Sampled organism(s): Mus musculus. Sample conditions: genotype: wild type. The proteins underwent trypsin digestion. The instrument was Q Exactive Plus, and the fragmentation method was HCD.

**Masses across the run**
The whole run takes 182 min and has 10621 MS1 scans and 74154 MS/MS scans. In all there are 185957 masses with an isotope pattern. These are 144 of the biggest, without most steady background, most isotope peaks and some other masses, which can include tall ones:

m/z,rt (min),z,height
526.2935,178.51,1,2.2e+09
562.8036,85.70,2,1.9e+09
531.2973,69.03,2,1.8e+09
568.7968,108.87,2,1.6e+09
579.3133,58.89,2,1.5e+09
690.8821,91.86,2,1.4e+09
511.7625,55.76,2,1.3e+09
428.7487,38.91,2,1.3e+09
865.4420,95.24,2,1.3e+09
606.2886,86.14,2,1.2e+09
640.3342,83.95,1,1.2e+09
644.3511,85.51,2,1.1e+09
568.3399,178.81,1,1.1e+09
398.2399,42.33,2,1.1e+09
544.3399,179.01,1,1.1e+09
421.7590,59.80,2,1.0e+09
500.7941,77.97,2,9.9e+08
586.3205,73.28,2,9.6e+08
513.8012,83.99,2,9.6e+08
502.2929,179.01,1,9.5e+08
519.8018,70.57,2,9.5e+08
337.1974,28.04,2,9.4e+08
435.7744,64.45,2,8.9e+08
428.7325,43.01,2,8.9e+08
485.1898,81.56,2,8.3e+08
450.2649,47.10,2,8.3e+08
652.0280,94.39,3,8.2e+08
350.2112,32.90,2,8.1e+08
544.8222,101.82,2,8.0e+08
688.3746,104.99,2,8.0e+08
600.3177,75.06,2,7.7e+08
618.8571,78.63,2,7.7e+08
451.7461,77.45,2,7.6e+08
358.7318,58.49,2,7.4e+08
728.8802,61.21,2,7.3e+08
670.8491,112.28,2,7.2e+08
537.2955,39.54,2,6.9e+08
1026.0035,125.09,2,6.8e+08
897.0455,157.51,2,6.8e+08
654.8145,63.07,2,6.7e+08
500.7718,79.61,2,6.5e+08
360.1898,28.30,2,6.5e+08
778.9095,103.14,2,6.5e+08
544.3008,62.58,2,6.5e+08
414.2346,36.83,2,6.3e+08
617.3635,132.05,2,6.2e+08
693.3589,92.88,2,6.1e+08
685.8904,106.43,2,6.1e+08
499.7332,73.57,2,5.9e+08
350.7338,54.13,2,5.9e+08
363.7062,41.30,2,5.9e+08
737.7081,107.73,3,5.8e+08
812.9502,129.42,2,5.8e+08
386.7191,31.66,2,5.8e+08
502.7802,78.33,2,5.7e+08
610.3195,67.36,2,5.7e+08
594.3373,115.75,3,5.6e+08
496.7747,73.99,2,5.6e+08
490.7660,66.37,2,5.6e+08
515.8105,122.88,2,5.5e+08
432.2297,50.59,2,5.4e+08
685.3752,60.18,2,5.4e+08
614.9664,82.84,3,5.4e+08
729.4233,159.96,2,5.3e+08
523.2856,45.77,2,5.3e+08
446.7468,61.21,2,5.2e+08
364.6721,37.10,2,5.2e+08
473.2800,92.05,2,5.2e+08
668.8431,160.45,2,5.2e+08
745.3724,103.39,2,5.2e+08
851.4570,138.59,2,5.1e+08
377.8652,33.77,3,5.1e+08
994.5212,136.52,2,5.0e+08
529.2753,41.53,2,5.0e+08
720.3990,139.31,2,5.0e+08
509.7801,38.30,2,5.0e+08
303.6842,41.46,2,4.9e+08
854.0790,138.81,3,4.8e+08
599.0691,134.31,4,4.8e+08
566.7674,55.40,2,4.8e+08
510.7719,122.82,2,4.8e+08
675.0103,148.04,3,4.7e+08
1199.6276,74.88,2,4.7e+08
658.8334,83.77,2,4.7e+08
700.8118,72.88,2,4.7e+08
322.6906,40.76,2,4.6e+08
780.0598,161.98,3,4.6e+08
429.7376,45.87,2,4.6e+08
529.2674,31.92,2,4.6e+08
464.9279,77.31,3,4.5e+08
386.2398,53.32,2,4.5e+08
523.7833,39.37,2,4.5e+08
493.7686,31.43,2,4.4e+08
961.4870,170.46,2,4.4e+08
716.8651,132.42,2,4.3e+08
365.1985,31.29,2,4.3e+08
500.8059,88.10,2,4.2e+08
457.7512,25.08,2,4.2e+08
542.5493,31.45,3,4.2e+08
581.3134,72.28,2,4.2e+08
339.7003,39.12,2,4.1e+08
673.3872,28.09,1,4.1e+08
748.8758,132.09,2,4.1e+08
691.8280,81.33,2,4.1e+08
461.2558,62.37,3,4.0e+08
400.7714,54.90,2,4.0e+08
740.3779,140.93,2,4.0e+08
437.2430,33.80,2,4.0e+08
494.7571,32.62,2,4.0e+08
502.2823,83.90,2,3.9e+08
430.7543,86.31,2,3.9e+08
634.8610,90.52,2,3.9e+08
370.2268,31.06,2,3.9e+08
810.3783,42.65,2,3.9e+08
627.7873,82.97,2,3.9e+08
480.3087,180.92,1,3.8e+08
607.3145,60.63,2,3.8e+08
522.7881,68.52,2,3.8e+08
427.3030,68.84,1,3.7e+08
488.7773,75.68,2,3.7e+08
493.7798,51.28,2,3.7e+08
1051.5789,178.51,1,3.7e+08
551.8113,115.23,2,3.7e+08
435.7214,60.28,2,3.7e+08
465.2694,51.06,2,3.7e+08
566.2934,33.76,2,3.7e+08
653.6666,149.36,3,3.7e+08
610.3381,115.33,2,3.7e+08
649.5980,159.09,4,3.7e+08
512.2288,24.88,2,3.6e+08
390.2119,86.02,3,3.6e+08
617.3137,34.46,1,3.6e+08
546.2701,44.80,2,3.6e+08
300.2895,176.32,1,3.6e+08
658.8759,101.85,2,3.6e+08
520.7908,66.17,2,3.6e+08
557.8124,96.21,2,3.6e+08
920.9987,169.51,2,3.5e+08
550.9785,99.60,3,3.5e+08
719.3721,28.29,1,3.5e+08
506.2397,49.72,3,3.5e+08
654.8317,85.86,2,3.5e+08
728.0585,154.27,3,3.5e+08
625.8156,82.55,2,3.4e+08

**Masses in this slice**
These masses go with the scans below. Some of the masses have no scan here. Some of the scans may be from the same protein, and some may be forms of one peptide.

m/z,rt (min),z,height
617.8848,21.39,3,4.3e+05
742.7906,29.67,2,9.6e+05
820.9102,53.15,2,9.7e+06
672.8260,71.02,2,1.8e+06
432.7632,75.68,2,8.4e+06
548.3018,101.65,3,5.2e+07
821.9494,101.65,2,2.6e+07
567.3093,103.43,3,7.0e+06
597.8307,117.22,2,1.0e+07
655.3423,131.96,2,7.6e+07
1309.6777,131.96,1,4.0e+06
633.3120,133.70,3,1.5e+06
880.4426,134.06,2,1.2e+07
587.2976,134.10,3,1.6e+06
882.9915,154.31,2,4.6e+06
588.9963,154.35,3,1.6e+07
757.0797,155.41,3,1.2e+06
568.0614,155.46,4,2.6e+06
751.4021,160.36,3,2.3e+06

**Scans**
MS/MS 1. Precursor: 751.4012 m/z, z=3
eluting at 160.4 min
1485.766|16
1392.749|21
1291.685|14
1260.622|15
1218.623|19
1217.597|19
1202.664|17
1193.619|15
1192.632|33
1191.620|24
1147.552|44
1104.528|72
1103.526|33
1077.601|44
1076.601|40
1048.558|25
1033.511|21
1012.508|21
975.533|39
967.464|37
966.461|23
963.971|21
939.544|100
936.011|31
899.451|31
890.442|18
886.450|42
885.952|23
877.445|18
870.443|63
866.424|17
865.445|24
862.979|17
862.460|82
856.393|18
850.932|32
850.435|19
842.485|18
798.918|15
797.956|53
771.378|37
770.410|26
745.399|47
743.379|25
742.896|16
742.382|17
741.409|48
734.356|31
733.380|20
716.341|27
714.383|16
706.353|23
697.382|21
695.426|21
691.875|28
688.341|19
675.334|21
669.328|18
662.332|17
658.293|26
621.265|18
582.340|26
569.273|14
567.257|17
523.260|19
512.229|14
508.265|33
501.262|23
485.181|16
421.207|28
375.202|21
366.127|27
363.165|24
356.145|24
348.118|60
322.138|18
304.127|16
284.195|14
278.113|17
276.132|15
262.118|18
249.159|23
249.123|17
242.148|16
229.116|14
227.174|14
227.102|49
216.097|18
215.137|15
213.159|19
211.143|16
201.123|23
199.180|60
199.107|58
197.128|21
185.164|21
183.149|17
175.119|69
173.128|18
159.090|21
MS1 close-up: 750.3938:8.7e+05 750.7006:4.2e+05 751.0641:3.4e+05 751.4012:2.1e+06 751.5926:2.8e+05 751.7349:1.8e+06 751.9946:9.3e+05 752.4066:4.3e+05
Marked peaks: 175.119 = y1 +R, 523.260 = y4 +FNS, 691.875 = y11 2+, 741.409 = y12 2+ +V, 797.956 = y13 2+ +I, 936.011 = y15 2+ +FE, 658.293 = b5, 771.378 = b6 +I, 870.443 = b7 +V, 1033.511 = b8 +Y, 1147.552 = b9 +N, 1260.622 = b10 +L, 662.332 = y5-NH3, 862.460 = y7-NH3, 975.533 = y8-NH3, 1202.664 = y10-NH3, 512.229 = b4-NH3, 743.379 = a6, 745.399 = prec-H2O 3+
Likeliest peptide: (-17.03)-QNRFEIVYNLLSLRFNSR
Probability: 99%
Other possibilities: none close
Protein: NADH dehydrogenase [ubiquinone] iron-sulfur protein 3, mitochondrial (Ndufs3, Q9DCT2)

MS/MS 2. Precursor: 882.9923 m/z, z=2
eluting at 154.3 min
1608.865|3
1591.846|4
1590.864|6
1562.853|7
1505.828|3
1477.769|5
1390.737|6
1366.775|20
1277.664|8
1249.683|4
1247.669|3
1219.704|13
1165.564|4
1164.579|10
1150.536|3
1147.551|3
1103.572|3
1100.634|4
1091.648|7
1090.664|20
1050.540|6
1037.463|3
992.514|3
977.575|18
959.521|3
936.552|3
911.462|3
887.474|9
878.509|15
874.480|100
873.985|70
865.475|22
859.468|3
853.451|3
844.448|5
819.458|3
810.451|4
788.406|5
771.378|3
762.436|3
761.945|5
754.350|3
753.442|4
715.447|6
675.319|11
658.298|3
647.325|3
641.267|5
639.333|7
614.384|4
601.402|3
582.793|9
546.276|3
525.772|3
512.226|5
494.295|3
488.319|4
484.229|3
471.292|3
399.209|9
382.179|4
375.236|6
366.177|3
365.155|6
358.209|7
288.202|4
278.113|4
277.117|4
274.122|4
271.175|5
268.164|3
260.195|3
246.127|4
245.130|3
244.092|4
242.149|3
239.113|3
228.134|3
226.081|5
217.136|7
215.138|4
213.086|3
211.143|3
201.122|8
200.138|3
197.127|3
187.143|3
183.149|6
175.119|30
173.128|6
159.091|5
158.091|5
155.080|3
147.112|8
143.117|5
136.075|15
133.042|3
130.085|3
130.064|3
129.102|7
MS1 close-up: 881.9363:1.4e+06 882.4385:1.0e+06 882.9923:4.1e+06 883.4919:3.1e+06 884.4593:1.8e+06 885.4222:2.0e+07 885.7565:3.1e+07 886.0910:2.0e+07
Marked peaks: 175.119 = y1 +R, 288.202 = y2 +L, 375.236 = y3 +S, 488.319 = y4 +L, 601.402 = y5 +L, 715.447 = y6 +N, 878.509 = y7 +Y, 977.575 = y8 +V, 1090.664 = y9 +I, 1219.704 = y10 +E, 1366.775 = y11 +F, 761.945 = y12 2+ +R, 399.209 = b3 +QNR, 546.276 = b4 +F, 675.319 = b5 +E, 788.406 = b6 +I, 887.474 = b7 +V, 1050.540 = b8 +Y, 525.772 = b8 2+, 1164.579 = b9 +N, 582.793 = b9 2+, 1277.664 = b10 +L, 639.333 = b10 2+, 1390.737 = b11 +L, 1477.769 = b12 +S, 1590.864 = b13 +L, 158.091 = y1-NH3, 271.175 = y2-NH3, 358.209 = y3-NH3, 471.292 = y4-NH3, 810.451 = y13-NH3 2+, 226.081 = b2-NH3, 382.179 = b3-NH3, 658.298 = b5-NH3, 771.378 = b6-NH3, 1147.551 = b9-NH3, 647.325 = a5, 873.985 = prec-H2O 2+, 874.480 = prec-NH3 2+, 173.128 = int LS-CO, 200.138 = int NL-CO, 201.122 = int LS, 228.134 = int NL, 277.117 = int FE, 278.113 = int YN, 136.075 = Y immonium
Likeliest peptide: QNRFEIVYNLLSLR
Probability: 99%
Other possibilities: none close
Protein: NADH dehydrogenase [ubiquinone] iron-sulfur protein 3, mitochondrial (Ndufs3, Q9DCT2)

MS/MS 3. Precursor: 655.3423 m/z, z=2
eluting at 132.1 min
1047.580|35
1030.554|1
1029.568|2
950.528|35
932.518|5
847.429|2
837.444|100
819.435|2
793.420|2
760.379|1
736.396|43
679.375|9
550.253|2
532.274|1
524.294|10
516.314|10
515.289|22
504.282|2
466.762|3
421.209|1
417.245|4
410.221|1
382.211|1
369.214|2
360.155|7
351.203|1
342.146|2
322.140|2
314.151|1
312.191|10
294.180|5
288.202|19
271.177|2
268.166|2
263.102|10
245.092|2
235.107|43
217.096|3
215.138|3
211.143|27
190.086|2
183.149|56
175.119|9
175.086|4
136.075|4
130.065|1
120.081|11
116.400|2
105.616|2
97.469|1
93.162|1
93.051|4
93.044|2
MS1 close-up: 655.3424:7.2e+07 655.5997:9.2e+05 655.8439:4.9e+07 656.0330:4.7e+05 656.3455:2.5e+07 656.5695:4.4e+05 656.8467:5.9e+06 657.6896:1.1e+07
Marked peaks: 175.119 = y1 +R, 288.202 = y2 +L, 417.245 = y3 +E, 516.314 = y4 +V, 679.375 = y5 +Y, 736.396 = y6 +G, 837.444 = y7 +T, 950.528 = y8 +L, 1047.580 = y9 +P, 524.294 = y9 2+, 263.102 = b2 +DF, 360.155 = b3 +P, 271.177 = y2-NH3, 819.435 = y7-H2O, 410.221 = y7-H2O 2+, 932.518 = y8-H2O, 466.762 = y8-H2O 2+, 1029.568 = y9-H2O, 1030.554 = y9-NH3, 515.289 = y9-H2O 2+, 245.092 = b2-H2O, 342.146 = b3-H2O, 235.107 = a2, 183.149 = int PL-CO, 211.143 = int PL, 215.138 = int LT, 294.180 = int PLT-H2O, 312.191 = int PLT, 322.140 = int TGY, 369.214 = int PLTG, 421.209 = int TGYV, 532.274 = int PLTGY, 120.081 = F immonium, 136.075 = Y immonium
Likeliest peptide: DFPLTGYVELR
Probability: 99%
Other possibilities: none close
Protein: NADH dehydrogenase [ubiquinone] iron-sulfur protein 3, mitochondrial (Ndufs3, Q9DCT2)

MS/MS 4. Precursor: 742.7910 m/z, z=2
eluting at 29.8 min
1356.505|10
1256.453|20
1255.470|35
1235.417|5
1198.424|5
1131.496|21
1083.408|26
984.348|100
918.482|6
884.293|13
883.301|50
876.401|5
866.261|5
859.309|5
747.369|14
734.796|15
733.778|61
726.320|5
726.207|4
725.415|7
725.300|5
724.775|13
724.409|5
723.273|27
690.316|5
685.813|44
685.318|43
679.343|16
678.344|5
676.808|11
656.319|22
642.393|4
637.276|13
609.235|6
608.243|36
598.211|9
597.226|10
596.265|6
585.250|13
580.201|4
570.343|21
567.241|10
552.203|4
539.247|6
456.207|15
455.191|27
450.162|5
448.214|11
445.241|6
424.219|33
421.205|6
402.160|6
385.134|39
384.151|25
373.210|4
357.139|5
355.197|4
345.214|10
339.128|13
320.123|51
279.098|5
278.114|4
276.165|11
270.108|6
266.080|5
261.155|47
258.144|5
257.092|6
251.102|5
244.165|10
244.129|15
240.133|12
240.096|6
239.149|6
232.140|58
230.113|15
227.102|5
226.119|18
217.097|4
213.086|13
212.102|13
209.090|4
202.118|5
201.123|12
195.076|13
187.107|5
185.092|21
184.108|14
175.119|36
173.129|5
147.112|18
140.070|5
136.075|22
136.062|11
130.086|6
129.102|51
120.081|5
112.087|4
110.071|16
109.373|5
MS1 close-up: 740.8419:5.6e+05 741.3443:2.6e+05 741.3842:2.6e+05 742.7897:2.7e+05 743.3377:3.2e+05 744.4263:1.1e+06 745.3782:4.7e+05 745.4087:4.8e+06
Marked peaks: 175.119 = y1 +R, 232.140 = y2 +G, 448.214 = y4 +TD, 608.243 = y5 +C(+57.02), 723.273 = y6 +N(+0.98), 883.301 = y7 +C(+57.02), 984.348 = y8 +T, 1083.408 = y9 +V, 1198.424 = y10 +D, 1255.470 = y11 +G, 1356.505 = y12 +T, 230.113 = b2 +QT, 402.160 = b4 +GD, 866.261 = y7-NH3, 212.102 = b2-H2O, 213.086 = b2-NH3, 270.108 = b3-NH3, 384.151 = b4-H2O, 385.134 = b4-NH3, 585.250 = b6-NH3, 859.309 = b8-H2O, 1235.417 = b11-H2O, 202.118 = a2, 733.778 = prec-H2O 2+, 112.087 = R-NH3 immonium
Likeliest peptide: QTGDVTC(+57.02)N(+0.98)C(+57.02)TDGR
Probability: 99%
Other possibilities: none close
Protein: Prolow-density lipoprotein receptor-related protein 1 (Lrp1, Q91ZX7)

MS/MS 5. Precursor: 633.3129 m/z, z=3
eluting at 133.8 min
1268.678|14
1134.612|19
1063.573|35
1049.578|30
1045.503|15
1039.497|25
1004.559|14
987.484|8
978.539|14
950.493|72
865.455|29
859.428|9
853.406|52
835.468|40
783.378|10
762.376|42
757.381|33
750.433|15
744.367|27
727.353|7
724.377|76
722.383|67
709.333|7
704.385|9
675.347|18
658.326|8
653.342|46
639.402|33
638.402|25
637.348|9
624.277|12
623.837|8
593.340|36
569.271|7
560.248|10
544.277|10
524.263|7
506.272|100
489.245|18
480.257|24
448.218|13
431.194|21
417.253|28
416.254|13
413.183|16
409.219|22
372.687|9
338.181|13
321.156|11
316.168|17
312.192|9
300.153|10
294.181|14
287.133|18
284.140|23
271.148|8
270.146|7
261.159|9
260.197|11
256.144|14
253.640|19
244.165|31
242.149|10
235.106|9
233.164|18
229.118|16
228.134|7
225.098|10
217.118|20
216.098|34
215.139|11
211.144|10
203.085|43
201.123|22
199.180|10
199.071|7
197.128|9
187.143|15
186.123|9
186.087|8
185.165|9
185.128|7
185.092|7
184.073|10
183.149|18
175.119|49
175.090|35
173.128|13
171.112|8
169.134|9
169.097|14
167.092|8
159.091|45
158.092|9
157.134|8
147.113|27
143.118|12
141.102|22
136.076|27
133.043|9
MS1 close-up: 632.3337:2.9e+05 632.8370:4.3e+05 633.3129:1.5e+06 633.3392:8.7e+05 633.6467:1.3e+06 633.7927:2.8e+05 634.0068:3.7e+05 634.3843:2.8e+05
Marked peaks: 175.119 = y1 +R, 338.181 = y2 +Y, 409.219 = y3 +A, 506.272 = y4 +P, 253.640 = y4 2+, 653.342 = y5 +F, 724.377 = y6 +A, 1039.497 = y8 +WE, 783.378 = y13 2+, 186.123 = b1 +(+57.02)-K, 448.218 = b3 +FD, 675.347 = b5 +LN, 762.376 = b6 +S, 859.428 = b7 +P, 1045.503 = b8 +W, 158.092 = y1-NH3, 321.156 = y2-NH3, 489.245 = y4-NH3, 316.168 = b2-NH3, 431.194 = b3-NH3, 216.098 = b3-NH3 2+, 544.277 = b4-NH3, 744.367 = b6-H2O, 372.687 = b6-H2O 2+, 413.183 = int PWE, 136.076 = Y immonium, 159.091 = W immonium
Likeliest peptide: (+57.02)-KFDLNSPWEAFPAYR
Probability: 70%
Other possibilities: K(+57.02)FDLNSPWEAFPAYR - 20%
The doubt is over which residue is modified.
Protein: NADH dehydrogenase [ubiquinone] iron-sulfur protein 3, mitochondrial (Ndufs3, Q9DCT2)

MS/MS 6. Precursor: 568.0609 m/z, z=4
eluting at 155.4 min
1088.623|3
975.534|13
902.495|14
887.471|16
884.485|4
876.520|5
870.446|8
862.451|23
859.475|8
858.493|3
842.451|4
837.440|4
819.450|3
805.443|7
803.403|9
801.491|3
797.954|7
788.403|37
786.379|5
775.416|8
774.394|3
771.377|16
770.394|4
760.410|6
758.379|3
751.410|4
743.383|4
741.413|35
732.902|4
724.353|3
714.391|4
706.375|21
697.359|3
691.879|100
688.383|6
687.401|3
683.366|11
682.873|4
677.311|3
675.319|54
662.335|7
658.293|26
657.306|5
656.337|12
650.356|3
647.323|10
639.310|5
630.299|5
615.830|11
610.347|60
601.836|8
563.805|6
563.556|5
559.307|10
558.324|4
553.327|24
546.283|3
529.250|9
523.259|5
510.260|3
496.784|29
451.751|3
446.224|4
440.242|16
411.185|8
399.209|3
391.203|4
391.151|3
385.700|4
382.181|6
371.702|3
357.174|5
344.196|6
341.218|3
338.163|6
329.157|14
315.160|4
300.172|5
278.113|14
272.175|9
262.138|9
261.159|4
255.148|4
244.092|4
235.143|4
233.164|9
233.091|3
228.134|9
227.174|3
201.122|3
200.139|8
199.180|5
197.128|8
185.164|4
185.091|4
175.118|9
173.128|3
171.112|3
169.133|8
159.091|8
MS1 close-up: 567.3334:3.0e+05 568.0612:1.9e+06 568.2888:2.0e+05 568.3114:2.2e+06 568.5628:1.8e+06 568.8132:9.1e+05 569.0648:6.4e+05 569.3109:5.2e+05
Against scan 1, the neutral mass is about 17.03 Da heavier. Shared peaks include scan 1's y1, y4, y11 2+, y12 2+ and y13 2+. Shifted by that mass: that scan's b5 to 675.319, b6 to 788.403, b7 to 887.471.
Marked peaks: 175.118 = y1 +R, 523.259 = y4 +FNS, 440.242 = y7 2+ +SLR, 496.784 = y8 2+ +L, 553.327 = y9 2+ +L, 610.347 = y10 2+ +N, 691.879 = y11 2+ +Y, 741.413 = y12 2+ +V, 797.954 = y13 2+ +I, 714.391 = y17 3+, 399.209 = b3 +QNR, 546.283 = b4 +F, 675.319 = b5 +E, 338.163 = b5 2+, 788.403 = b6 +I, 887.471 = b7 +V, 662.335 = y5-NH3, 775.416 = y6-NH3, 862.451 = y7-NH3, 975.534 = y8-NH3, 1088.623 = y9-NH3, 601.836 = y10-NH3 2+, 682.873 = y11-H2O 2+, 683.366 = y11-NH3 2+, 732.902 = y12-NH3 2+, 382.181 = b3-NH3, 529.250 = b4-NH3, 657.306 = b5-H2O, 658.293 = b5-NH3, 329.157 = b5-H2O 2+, 770.394 = b6-H2O, 771.377 = b6-NH3, 385.700 = b6-H2O 2+, 870.446 = b7-NH3, 647.323 = a5, 760.410 = a6, 859.475 = a7, 563.556 = prec-H2O 4+, 563.805 = prec-NH3 4+, 173.128 = int LS-CO, 199.180 = int LL-CO, 200.139 = int NL-CO, 201.122 = int LS, 227.174 = int LL, 228.134 = int NL, 278.113 = int YN, 341.218 = int NLL
Likeliest peptide: QNRFEIVYNLLSLRFNSR
Probability: 99%
Other possibilities: none close
Protein: NADH dehydrogenase [ubiquinone] iron-sulfur protein 3, mitochondrial (Ndufs3, Q9DCT2)

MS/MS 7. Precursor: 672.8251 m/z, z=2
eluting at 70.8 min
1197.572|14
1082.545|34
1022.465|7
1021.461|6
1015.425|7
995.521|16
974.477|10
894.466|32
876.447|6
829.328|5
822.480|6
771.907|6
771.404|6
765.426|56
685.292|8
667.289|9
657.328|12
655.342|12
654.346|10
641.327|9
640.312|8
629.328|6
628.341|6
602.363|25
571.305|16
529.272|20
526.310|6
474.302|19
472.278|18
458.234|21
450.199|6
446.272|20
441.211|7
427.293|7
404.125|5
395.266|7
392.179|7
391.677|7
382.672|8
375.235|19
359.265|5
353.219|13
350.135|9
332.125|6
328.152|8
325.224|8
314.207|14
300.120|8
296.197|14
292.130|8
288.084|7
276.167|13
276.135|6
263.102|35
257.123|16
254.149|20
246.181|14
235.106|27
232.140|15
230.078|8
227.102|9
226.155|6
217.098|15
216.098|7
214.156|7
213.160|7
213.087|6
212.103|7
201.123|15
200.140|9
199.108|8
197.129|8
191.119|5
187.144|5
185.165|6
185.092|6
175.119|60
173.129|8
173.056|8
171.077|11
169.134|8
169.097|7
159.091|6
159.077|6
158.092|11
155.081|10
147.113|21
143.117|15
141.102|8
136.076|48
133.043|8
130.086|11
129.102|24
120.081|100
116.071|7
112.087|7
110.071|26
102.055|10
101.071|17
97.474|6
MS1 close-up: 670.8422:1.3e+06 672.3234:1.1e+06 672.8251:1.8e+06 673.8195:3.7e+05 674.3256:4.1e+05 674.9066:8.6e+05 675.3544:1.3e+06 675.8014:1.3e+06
Marked peaks: 175.119 = y1 +R, 276.167 = y2 +T, 375.235 = y3 +V, 474.302 = y4 +V, 602.363 = y5 +Q, 765.426 = y6 +Y, 894.466 = y7 +E, 995.521 = y8 +T, 1082.545 = y9 +S, 1197.572 = y10 +N(+0.98), 263.102 = b2 +FN(+0.98), 350.135 = b3 +S, 158.092 = y1-NH3, 332.125 = b3-H2O, 235.106 = a2, 101.071 = Q immonium, 102.055 = E immonium, 112.087 = R-NH3 immonium, 120.081 = F immonium, 136.076 = Y immonium
Likeliest peptide: FN(+0.98)STEYQVVTR
Probability: 99%
Other possibilities: none close
Protein: Prolow-density lipoprotein receptor-related protein 1 (Lrp1, Q91ZX7)

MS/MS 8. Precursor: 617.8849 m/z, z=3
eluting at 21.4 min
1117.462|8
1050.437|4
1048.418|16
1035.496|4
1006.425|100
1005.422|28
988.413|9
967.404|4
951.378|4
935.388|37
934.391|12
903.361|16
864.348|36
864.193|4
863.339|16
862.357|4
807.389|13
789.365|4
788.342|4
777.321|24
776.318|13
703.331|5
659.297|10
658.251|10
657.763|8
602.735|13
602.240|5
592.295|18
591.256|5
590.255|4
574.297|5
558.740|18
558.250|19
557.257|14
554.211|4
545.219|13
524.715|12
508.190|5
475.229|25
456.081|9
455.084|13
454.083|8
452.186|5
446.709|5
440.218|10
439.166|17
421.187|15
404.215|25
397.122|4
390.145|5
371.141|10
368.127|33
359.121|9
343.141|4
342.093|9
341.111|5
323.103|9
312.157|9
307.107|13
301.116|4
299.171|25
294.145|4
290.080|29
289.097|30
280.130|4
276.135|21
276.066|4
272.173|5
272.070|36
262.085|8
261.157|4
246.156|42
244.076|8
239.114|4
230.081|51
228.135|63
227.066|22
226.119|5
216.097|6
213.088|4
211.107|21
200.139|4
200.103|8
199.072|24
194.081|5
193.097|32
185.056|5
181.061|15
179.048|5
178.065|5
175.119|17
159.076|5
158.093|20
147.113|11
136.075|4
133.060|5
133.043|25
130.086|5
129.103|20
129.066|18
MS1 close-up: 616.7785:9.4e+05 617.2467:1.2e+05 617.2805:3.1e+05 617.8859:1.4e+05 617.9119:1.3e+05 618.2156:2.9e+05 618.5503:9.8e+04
Marked peaks: 147.113 = y1 +K, 261.157 = y2 +N, 421.187 = y3 +C(+57.02), 558.250 = y4 +H, 659.297 = y5 +T, 788.342 = y6 +E, 903.361 = y7 +D, 452.186 = y7 2+, 545.219 = y9 2+ +GE, 602.240 = y10 2+ +N, 129.103 = y1-H2O, 130.086 = y1-NH3, 508.190 = y8-NH3 2+, 657.763 = y11-H2O 2+, 658.251 = y11-NH3 2+, 227.066 = b2-H2O, 342.093 = b3-H2O, 133.043 = C(cam) immonium
Likeliest peptide: EDDC(+57.02)ENGEDETHC(+57.02)NK
Probability: 90%
Other possibilities: none close
Protein: Prolow-density lipoprotein receptor-related protein 1 (Lrp1, Q91ZX7)

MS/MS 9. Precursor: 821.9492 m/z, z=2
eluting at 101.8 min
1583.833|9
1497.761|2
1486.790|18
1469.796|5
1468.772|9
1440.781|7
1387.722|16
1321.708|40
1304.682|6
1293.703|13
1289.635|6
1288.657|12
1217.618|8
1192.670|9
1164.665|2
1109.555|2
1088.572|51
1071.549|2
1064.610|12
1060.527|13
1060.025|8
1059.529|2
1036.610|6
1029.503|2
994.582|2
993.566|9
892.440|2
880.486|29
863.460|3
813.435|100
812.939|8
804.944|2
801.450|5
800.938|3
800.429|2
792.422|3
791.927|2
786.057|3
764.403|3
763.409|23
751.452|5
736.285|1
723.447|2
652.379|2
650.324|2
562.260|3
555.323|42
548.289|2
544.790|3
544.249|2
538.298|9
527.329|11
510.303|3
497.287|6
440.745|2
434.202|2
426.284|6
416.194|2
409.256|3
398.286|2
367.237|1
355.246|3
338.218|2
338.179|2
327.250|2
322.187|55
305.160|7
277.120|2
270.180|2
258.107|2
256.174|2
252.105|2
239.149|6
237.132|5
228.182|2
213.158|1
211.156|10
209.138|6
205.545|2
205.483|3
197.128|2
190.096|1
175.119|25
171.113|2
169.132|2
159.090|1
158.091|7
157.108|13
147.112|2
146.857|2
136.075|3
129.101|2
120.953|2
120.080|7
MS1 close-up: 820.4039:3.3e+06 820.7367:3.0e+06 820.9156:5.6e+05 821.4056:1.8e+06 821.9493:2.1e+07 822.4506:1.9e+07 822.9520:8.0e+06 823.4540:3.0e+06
Marked peaks: 175.119 = y1 +R, 322.187 = y2 +F, 650.324 = y5 +AQE, 763.409 = y6 +L, 892.440 = y7 +E, 1088.572 = y9 +PV, 544.790 = y9 2+, 1217.618 = y10 +E, 1288.657 = y11 +A, 1387.722 = y12 +V, 1486.790 = y13 +V, 256.174 = b2 +RV, 355.246 = b3 +V, 426.284 = b4 +A, 555.323 = b5 +E, 652.379 = b6 +P, 751.452 = b7 +V, 880.486 = b8 +E, 440.745 = b8 2+, 993.566 = b9 +L, 497.287 = b9 2+, 1064.610 = b10 +A, 1192.670 = b11 +Q, 1321.708 = b12 +E, 1468.772 = b13 +F, 157.108 = y1-H2O, 158.091 = y1-NH3, 305.160 = y2-NH3, 434.202 = y3-NH3, 562.260 = y4-NH3, 1071.549 = y9-NH3, 239.149 = b2-NH3, 338.218 = b3-NH3, 409.256 = b4-NH3, 538.298 = b5-NH3, 863.460 = b8-NH3, 1304.682 = b12-NH3, 228.182 = a2, 327.250 = a3, 398.286 = a4, 527.329 = a5, 723.447 = a7, 1036.610 = a10, 1164.665 = a11, 1440.781 = a13, 812.939 = prec-H2O 2+, 813.435 = prec-NH3 2+, 169.132 = int PV-CO, 171.113 = int VA, 197.128 = int PV, 258.107 = int QE, 270.180 = int VVA, 277.120 = int EF, 120.080 = F immonium
Likeliest peptide: RVVAEPVELAQEFR
Probability: 99%
Other possibilities: none close
Protein: NADH dehydrogenase [ubiquinone] iron-sulfur protein 3, mitochondrial (Ndufs3, Q9DCT2)

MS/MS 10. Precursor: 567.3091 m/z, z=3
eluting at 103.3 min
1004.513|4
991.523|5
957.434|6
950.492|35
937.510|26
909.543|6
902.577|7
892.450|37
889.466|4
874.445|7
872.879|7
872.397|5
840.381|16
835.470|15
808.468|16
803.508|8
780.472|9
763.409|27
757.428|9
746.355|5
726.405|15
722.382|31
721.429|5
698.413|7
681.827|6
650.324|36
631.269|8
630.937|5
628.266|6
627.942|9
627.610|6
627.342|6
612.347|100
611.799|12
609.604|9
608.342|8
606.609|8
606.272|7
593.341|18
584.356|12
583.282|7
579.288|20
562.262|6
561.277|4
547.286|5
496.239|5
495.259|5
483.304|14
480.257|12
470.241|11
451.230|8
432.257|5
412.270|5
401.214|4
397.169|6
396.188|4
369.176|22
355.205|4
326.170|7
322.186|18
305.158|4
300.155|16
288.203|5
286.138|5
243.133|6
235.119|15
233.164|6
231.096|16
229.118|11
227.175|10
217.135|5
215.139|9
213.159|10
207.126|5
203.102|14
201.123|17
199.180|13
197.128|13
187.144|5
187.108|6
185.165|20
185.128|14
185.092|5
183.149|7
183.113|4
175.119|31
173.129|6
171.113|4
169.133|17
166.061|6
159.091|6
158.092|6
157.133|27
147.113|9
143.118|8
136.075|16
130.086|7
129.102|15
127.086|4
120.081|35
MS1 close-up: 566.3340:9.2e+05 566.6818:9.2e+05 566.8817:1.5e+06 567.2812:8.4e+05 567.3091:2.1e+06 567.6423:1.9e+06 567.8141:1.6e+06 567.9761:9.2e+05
Against scan 9, the neutral mass is about 57.02 Da heavier. The peaks in common include scan 9's y1, y2, y5, y6 and y7. Moved by the same mass: that scan's b3 to 412.270, b4 to 483.304, b5 to 612.347, b7 to 808.468, b8 to 937.510.
Marked peaks: 175.119 = y1 +R, 322.186 = y2 +F, 451.230 = y3 +E, 579.288 = y4 +Q, 650.324 = y5 +A, 763.409 = y6 +L, 892.450 = y7 +E, 991.523 = y8 +V, 412.270 = b3 +(+57.02)-RVV, 483.304 = b4 +A, 612.347 = b5 +E, 355.205 = b6 2+ +P, 808.468 = b7 +V, 937.510 = b8 +E, 158.092 = y1-NH3, 305.158 = y2-NH3, 561.277 = y4-H2O, 562.262 = y4-NH3, 874.445 = y7-H2O, 584.356 = a5, 780.472 = a7, 300.155 = int VAE, 326.170 = int EPV, 120.081 = F immonium
Likeliest peptide: (+57.02)-RVVAEPVELAQEFR
Probability: 65%
Other possibilities: none close
Protein: NADH dehydrogenase [ubiquinone] iron-sulfur protein 3, mitochondrial (Ndufs3, Q9DCT2), if the peptide is right

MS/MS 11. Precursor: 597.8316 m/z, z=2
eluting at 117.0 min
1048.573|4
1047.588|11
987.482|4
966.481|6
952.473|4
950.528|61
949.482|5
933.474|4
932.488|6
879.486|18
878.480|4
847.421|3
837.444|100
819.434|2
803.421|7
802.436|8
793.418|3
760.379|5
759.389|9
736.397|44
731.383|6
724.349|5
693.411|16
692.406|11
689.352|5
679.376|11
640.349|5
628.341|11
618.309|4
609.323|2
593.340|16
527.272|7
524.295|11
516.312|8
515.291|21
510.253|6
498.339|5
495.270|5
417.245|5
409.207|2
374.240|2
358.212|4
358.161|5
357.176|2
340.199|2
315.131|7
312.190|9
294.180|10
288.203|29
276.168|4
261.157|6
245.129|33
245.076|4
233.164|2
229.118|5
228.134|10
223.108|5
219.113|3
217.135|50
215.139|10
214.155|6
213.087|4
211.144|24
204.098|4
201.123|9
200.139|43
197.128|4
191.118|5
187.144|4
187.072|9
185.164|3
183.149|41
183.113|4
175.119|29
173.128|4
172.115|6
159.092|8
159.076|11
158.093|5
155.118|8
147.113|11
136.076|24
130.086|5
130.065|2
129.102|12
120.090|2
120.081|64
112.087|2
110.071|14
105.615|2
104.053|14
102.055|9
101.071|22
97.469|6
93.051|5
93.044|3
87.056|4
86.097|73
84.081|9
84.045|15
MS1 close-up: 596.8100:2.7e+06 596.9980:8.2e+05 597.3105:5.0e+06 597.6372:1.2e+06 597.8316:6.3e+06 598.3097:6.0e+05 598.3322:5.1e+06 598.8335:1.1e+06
Against scan 3, the neutral mass is about 115.02 Da lighter. The peaks in common include scan 3's y3, y4, y5, y6, y7, y8, y9 and y9 2+. Shifted by that mass: that scan's b3 to 245.129 (b2 here).
Marked peaks: 175.119 = y1 +R, 288.203 = y2 +L, 417.245 = y3 +E, 516.312 = y4 +V, 679.376 = y5 +Y, 736.397 = y6 +G, 837.444 = y7 +T, 950.528 = y8 +L, 1047.588 = y9 +P, 524.295 = y9 2+, 245.129 = b2 +FP, 358.212 = b3 +L, 158.093 = y1-NH3, 819.434 = y7-H2O, 515.291 = y9-H2O 2+, 217.135 = a2, 159.076 = int TG, 183.149 = int PL-CO, 187.144 = int LT-CO, 197.128 = int LT-H2O, 201.123 = int VE-CO, 211.144 = int PL, 215.139 = int LT, 229.118 = int VE, 294.180 = int PLT-H2O, 312.190 = int PLT, 84.045 = E-H2O immonium, 86.097 = L/I immonium, 102.055 = E immonium, 112.087 = R-NH3 immonium, 120.081 = F immonium, 136.076 = Y immonium
Likeliest peptide: FPLTGYVELR
Probability: 99%
Other possibilities: none close
Protein: NADH dehydrogenase [ubiquinone] iron-sulfur protein 3, mitochondrial (Ndufs3, Q9DCT2)

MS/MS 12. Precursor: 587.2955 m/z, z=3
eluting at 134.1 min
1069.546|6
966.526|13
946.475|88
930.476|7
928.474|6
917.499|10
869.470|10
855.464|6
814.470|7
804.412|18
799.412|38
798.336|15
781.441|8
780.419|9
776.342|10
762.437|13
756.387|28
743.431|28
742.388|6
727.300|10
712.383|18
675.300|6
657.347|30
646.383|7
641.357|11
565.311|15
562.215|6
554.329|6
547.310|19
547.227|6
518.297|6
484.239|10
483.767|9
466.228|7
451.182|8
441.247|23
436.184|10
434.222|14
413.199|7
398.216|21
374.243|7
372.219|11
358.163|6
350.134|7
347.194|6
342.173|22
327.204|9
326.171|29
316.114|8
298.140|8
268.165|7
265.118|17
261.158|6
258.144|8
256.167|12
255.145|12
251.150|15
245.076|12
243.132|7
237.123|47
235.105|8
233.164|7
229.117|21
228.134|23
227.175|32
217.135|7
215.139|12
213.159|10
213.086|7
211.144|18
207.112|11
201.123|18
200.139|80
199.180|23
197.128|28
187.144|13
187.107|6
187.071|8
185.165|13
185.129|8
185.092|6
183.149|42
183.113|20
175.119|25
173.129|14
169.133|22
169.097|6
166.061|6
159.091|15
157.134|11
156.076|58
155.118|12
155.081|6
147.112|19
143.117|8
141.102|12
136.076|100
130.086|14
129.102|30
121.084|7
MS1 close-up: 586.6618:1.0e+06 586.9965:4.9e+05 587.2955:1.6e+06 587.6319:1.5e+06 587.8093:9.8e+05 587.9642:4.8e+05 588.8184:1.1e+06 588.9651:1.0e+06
Marked peaks: 156.076 = y1 +H, 255.145 = y2 +V, 342.173 = y3 +S, 441.247 = y4 +V, 554.329 = y5 +I, 641.357 = y6 +S, 756.387 = y7 +D, 869.470 = y8 +I, 966.526 = y9 +P, 483.767 = y9 2+, 265.118 = b2 +TY, 451.182 = b4 +AD, 562.215 = b5-H2O, 675.300 = b6-H2O, 776.342 = b7-H2O, 237.123 = a2, 316.114 = int ADE, 326.171 = int PID, 350.134 = int YAD, 358.163 = int DEL, 136.076 = Y immonium
Likeliest peptide: TYADELTPIDSIVSVH
Probability: 99%
Other possibilities: none close
Protein: NADH dehydrogenase [ubiquinone] iron-sulfur protein 3, mitochondrial (Ndufs3, Q9DCT2)

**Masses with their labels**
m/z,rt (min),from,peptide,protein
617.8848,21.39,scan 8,EDDC(+57.02)ENGEDETHC(+57.02)NK,Lrp1
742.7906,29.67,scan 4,QTGDVTC(+57.02)N(+0.98)C(+57.02)TDGR,Lrp1
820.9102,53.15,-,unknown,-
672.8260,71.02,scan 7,FN(+0.98)STEYQVVTR,Lrp1
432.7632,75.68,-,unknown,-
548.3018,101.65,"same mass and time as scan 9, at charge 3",RVVAEPVELAQEFR,Ndufs3
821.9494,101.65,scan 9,RVVAEPVELAQEFR,Ndufs3
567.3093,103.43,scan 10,(+57.02)-RVVAEPVELAQEFR (uncertain),"Ndufs3, if the peptide is right"
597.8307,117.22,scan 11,FPLTGYVELR,Ndufs3
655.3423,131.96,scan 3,DFPLTGYVELR,Ndufs3
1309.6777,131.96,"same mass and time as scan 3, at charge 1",DFPLTGYVELR,Ndufs3
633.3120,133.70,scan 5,(+57.02)-KFDLNSPWEAFPAYR (site uncertain),Ndufs3
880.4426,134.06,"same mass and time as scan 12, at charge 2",TYADELTPIDSIVSVH,Ndufs3
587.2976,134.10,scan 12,TYADELTPIDSIVSVH,Ndufs3
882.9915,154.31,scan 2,QNRFEIVYNLLSLR,Ndufs3
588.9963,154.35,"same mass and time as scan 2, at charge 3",QNRFEIVYNLLSLR,Ndufs3
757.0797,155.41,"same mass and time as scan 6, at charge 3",QNRFEIVYNLLSLRFNSR,Ndufs3
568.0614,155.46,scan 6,QNRFEIVYNLLSLRFNSR,Ndufs3
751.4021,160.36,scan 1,(-17.03)-QNRFEIVYNLLSLRFNSR,Ndufs3

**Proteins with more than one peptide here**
- Scans 1, 2, 3, 5, 6, 9, 11 and 12: 7 peptides of NADH dehydrogenase [ubiquinone] iron-sulfur protein 3, mitochondrial (Ndufs3, Q9DCT2). These scans cover residues 122-139, 144-159, 200-210 and 217-245 of its 263 residues. Scan 10 may belong here too.
- Scans 4, 7 and 8: 3 peptides of Prolow-density lipoprotein receptor-related protein 1 (Lrp1, Q91ZX7). These scans cover residues 446-456, 2719-2733 and 4358-4370 of its 4545 residues.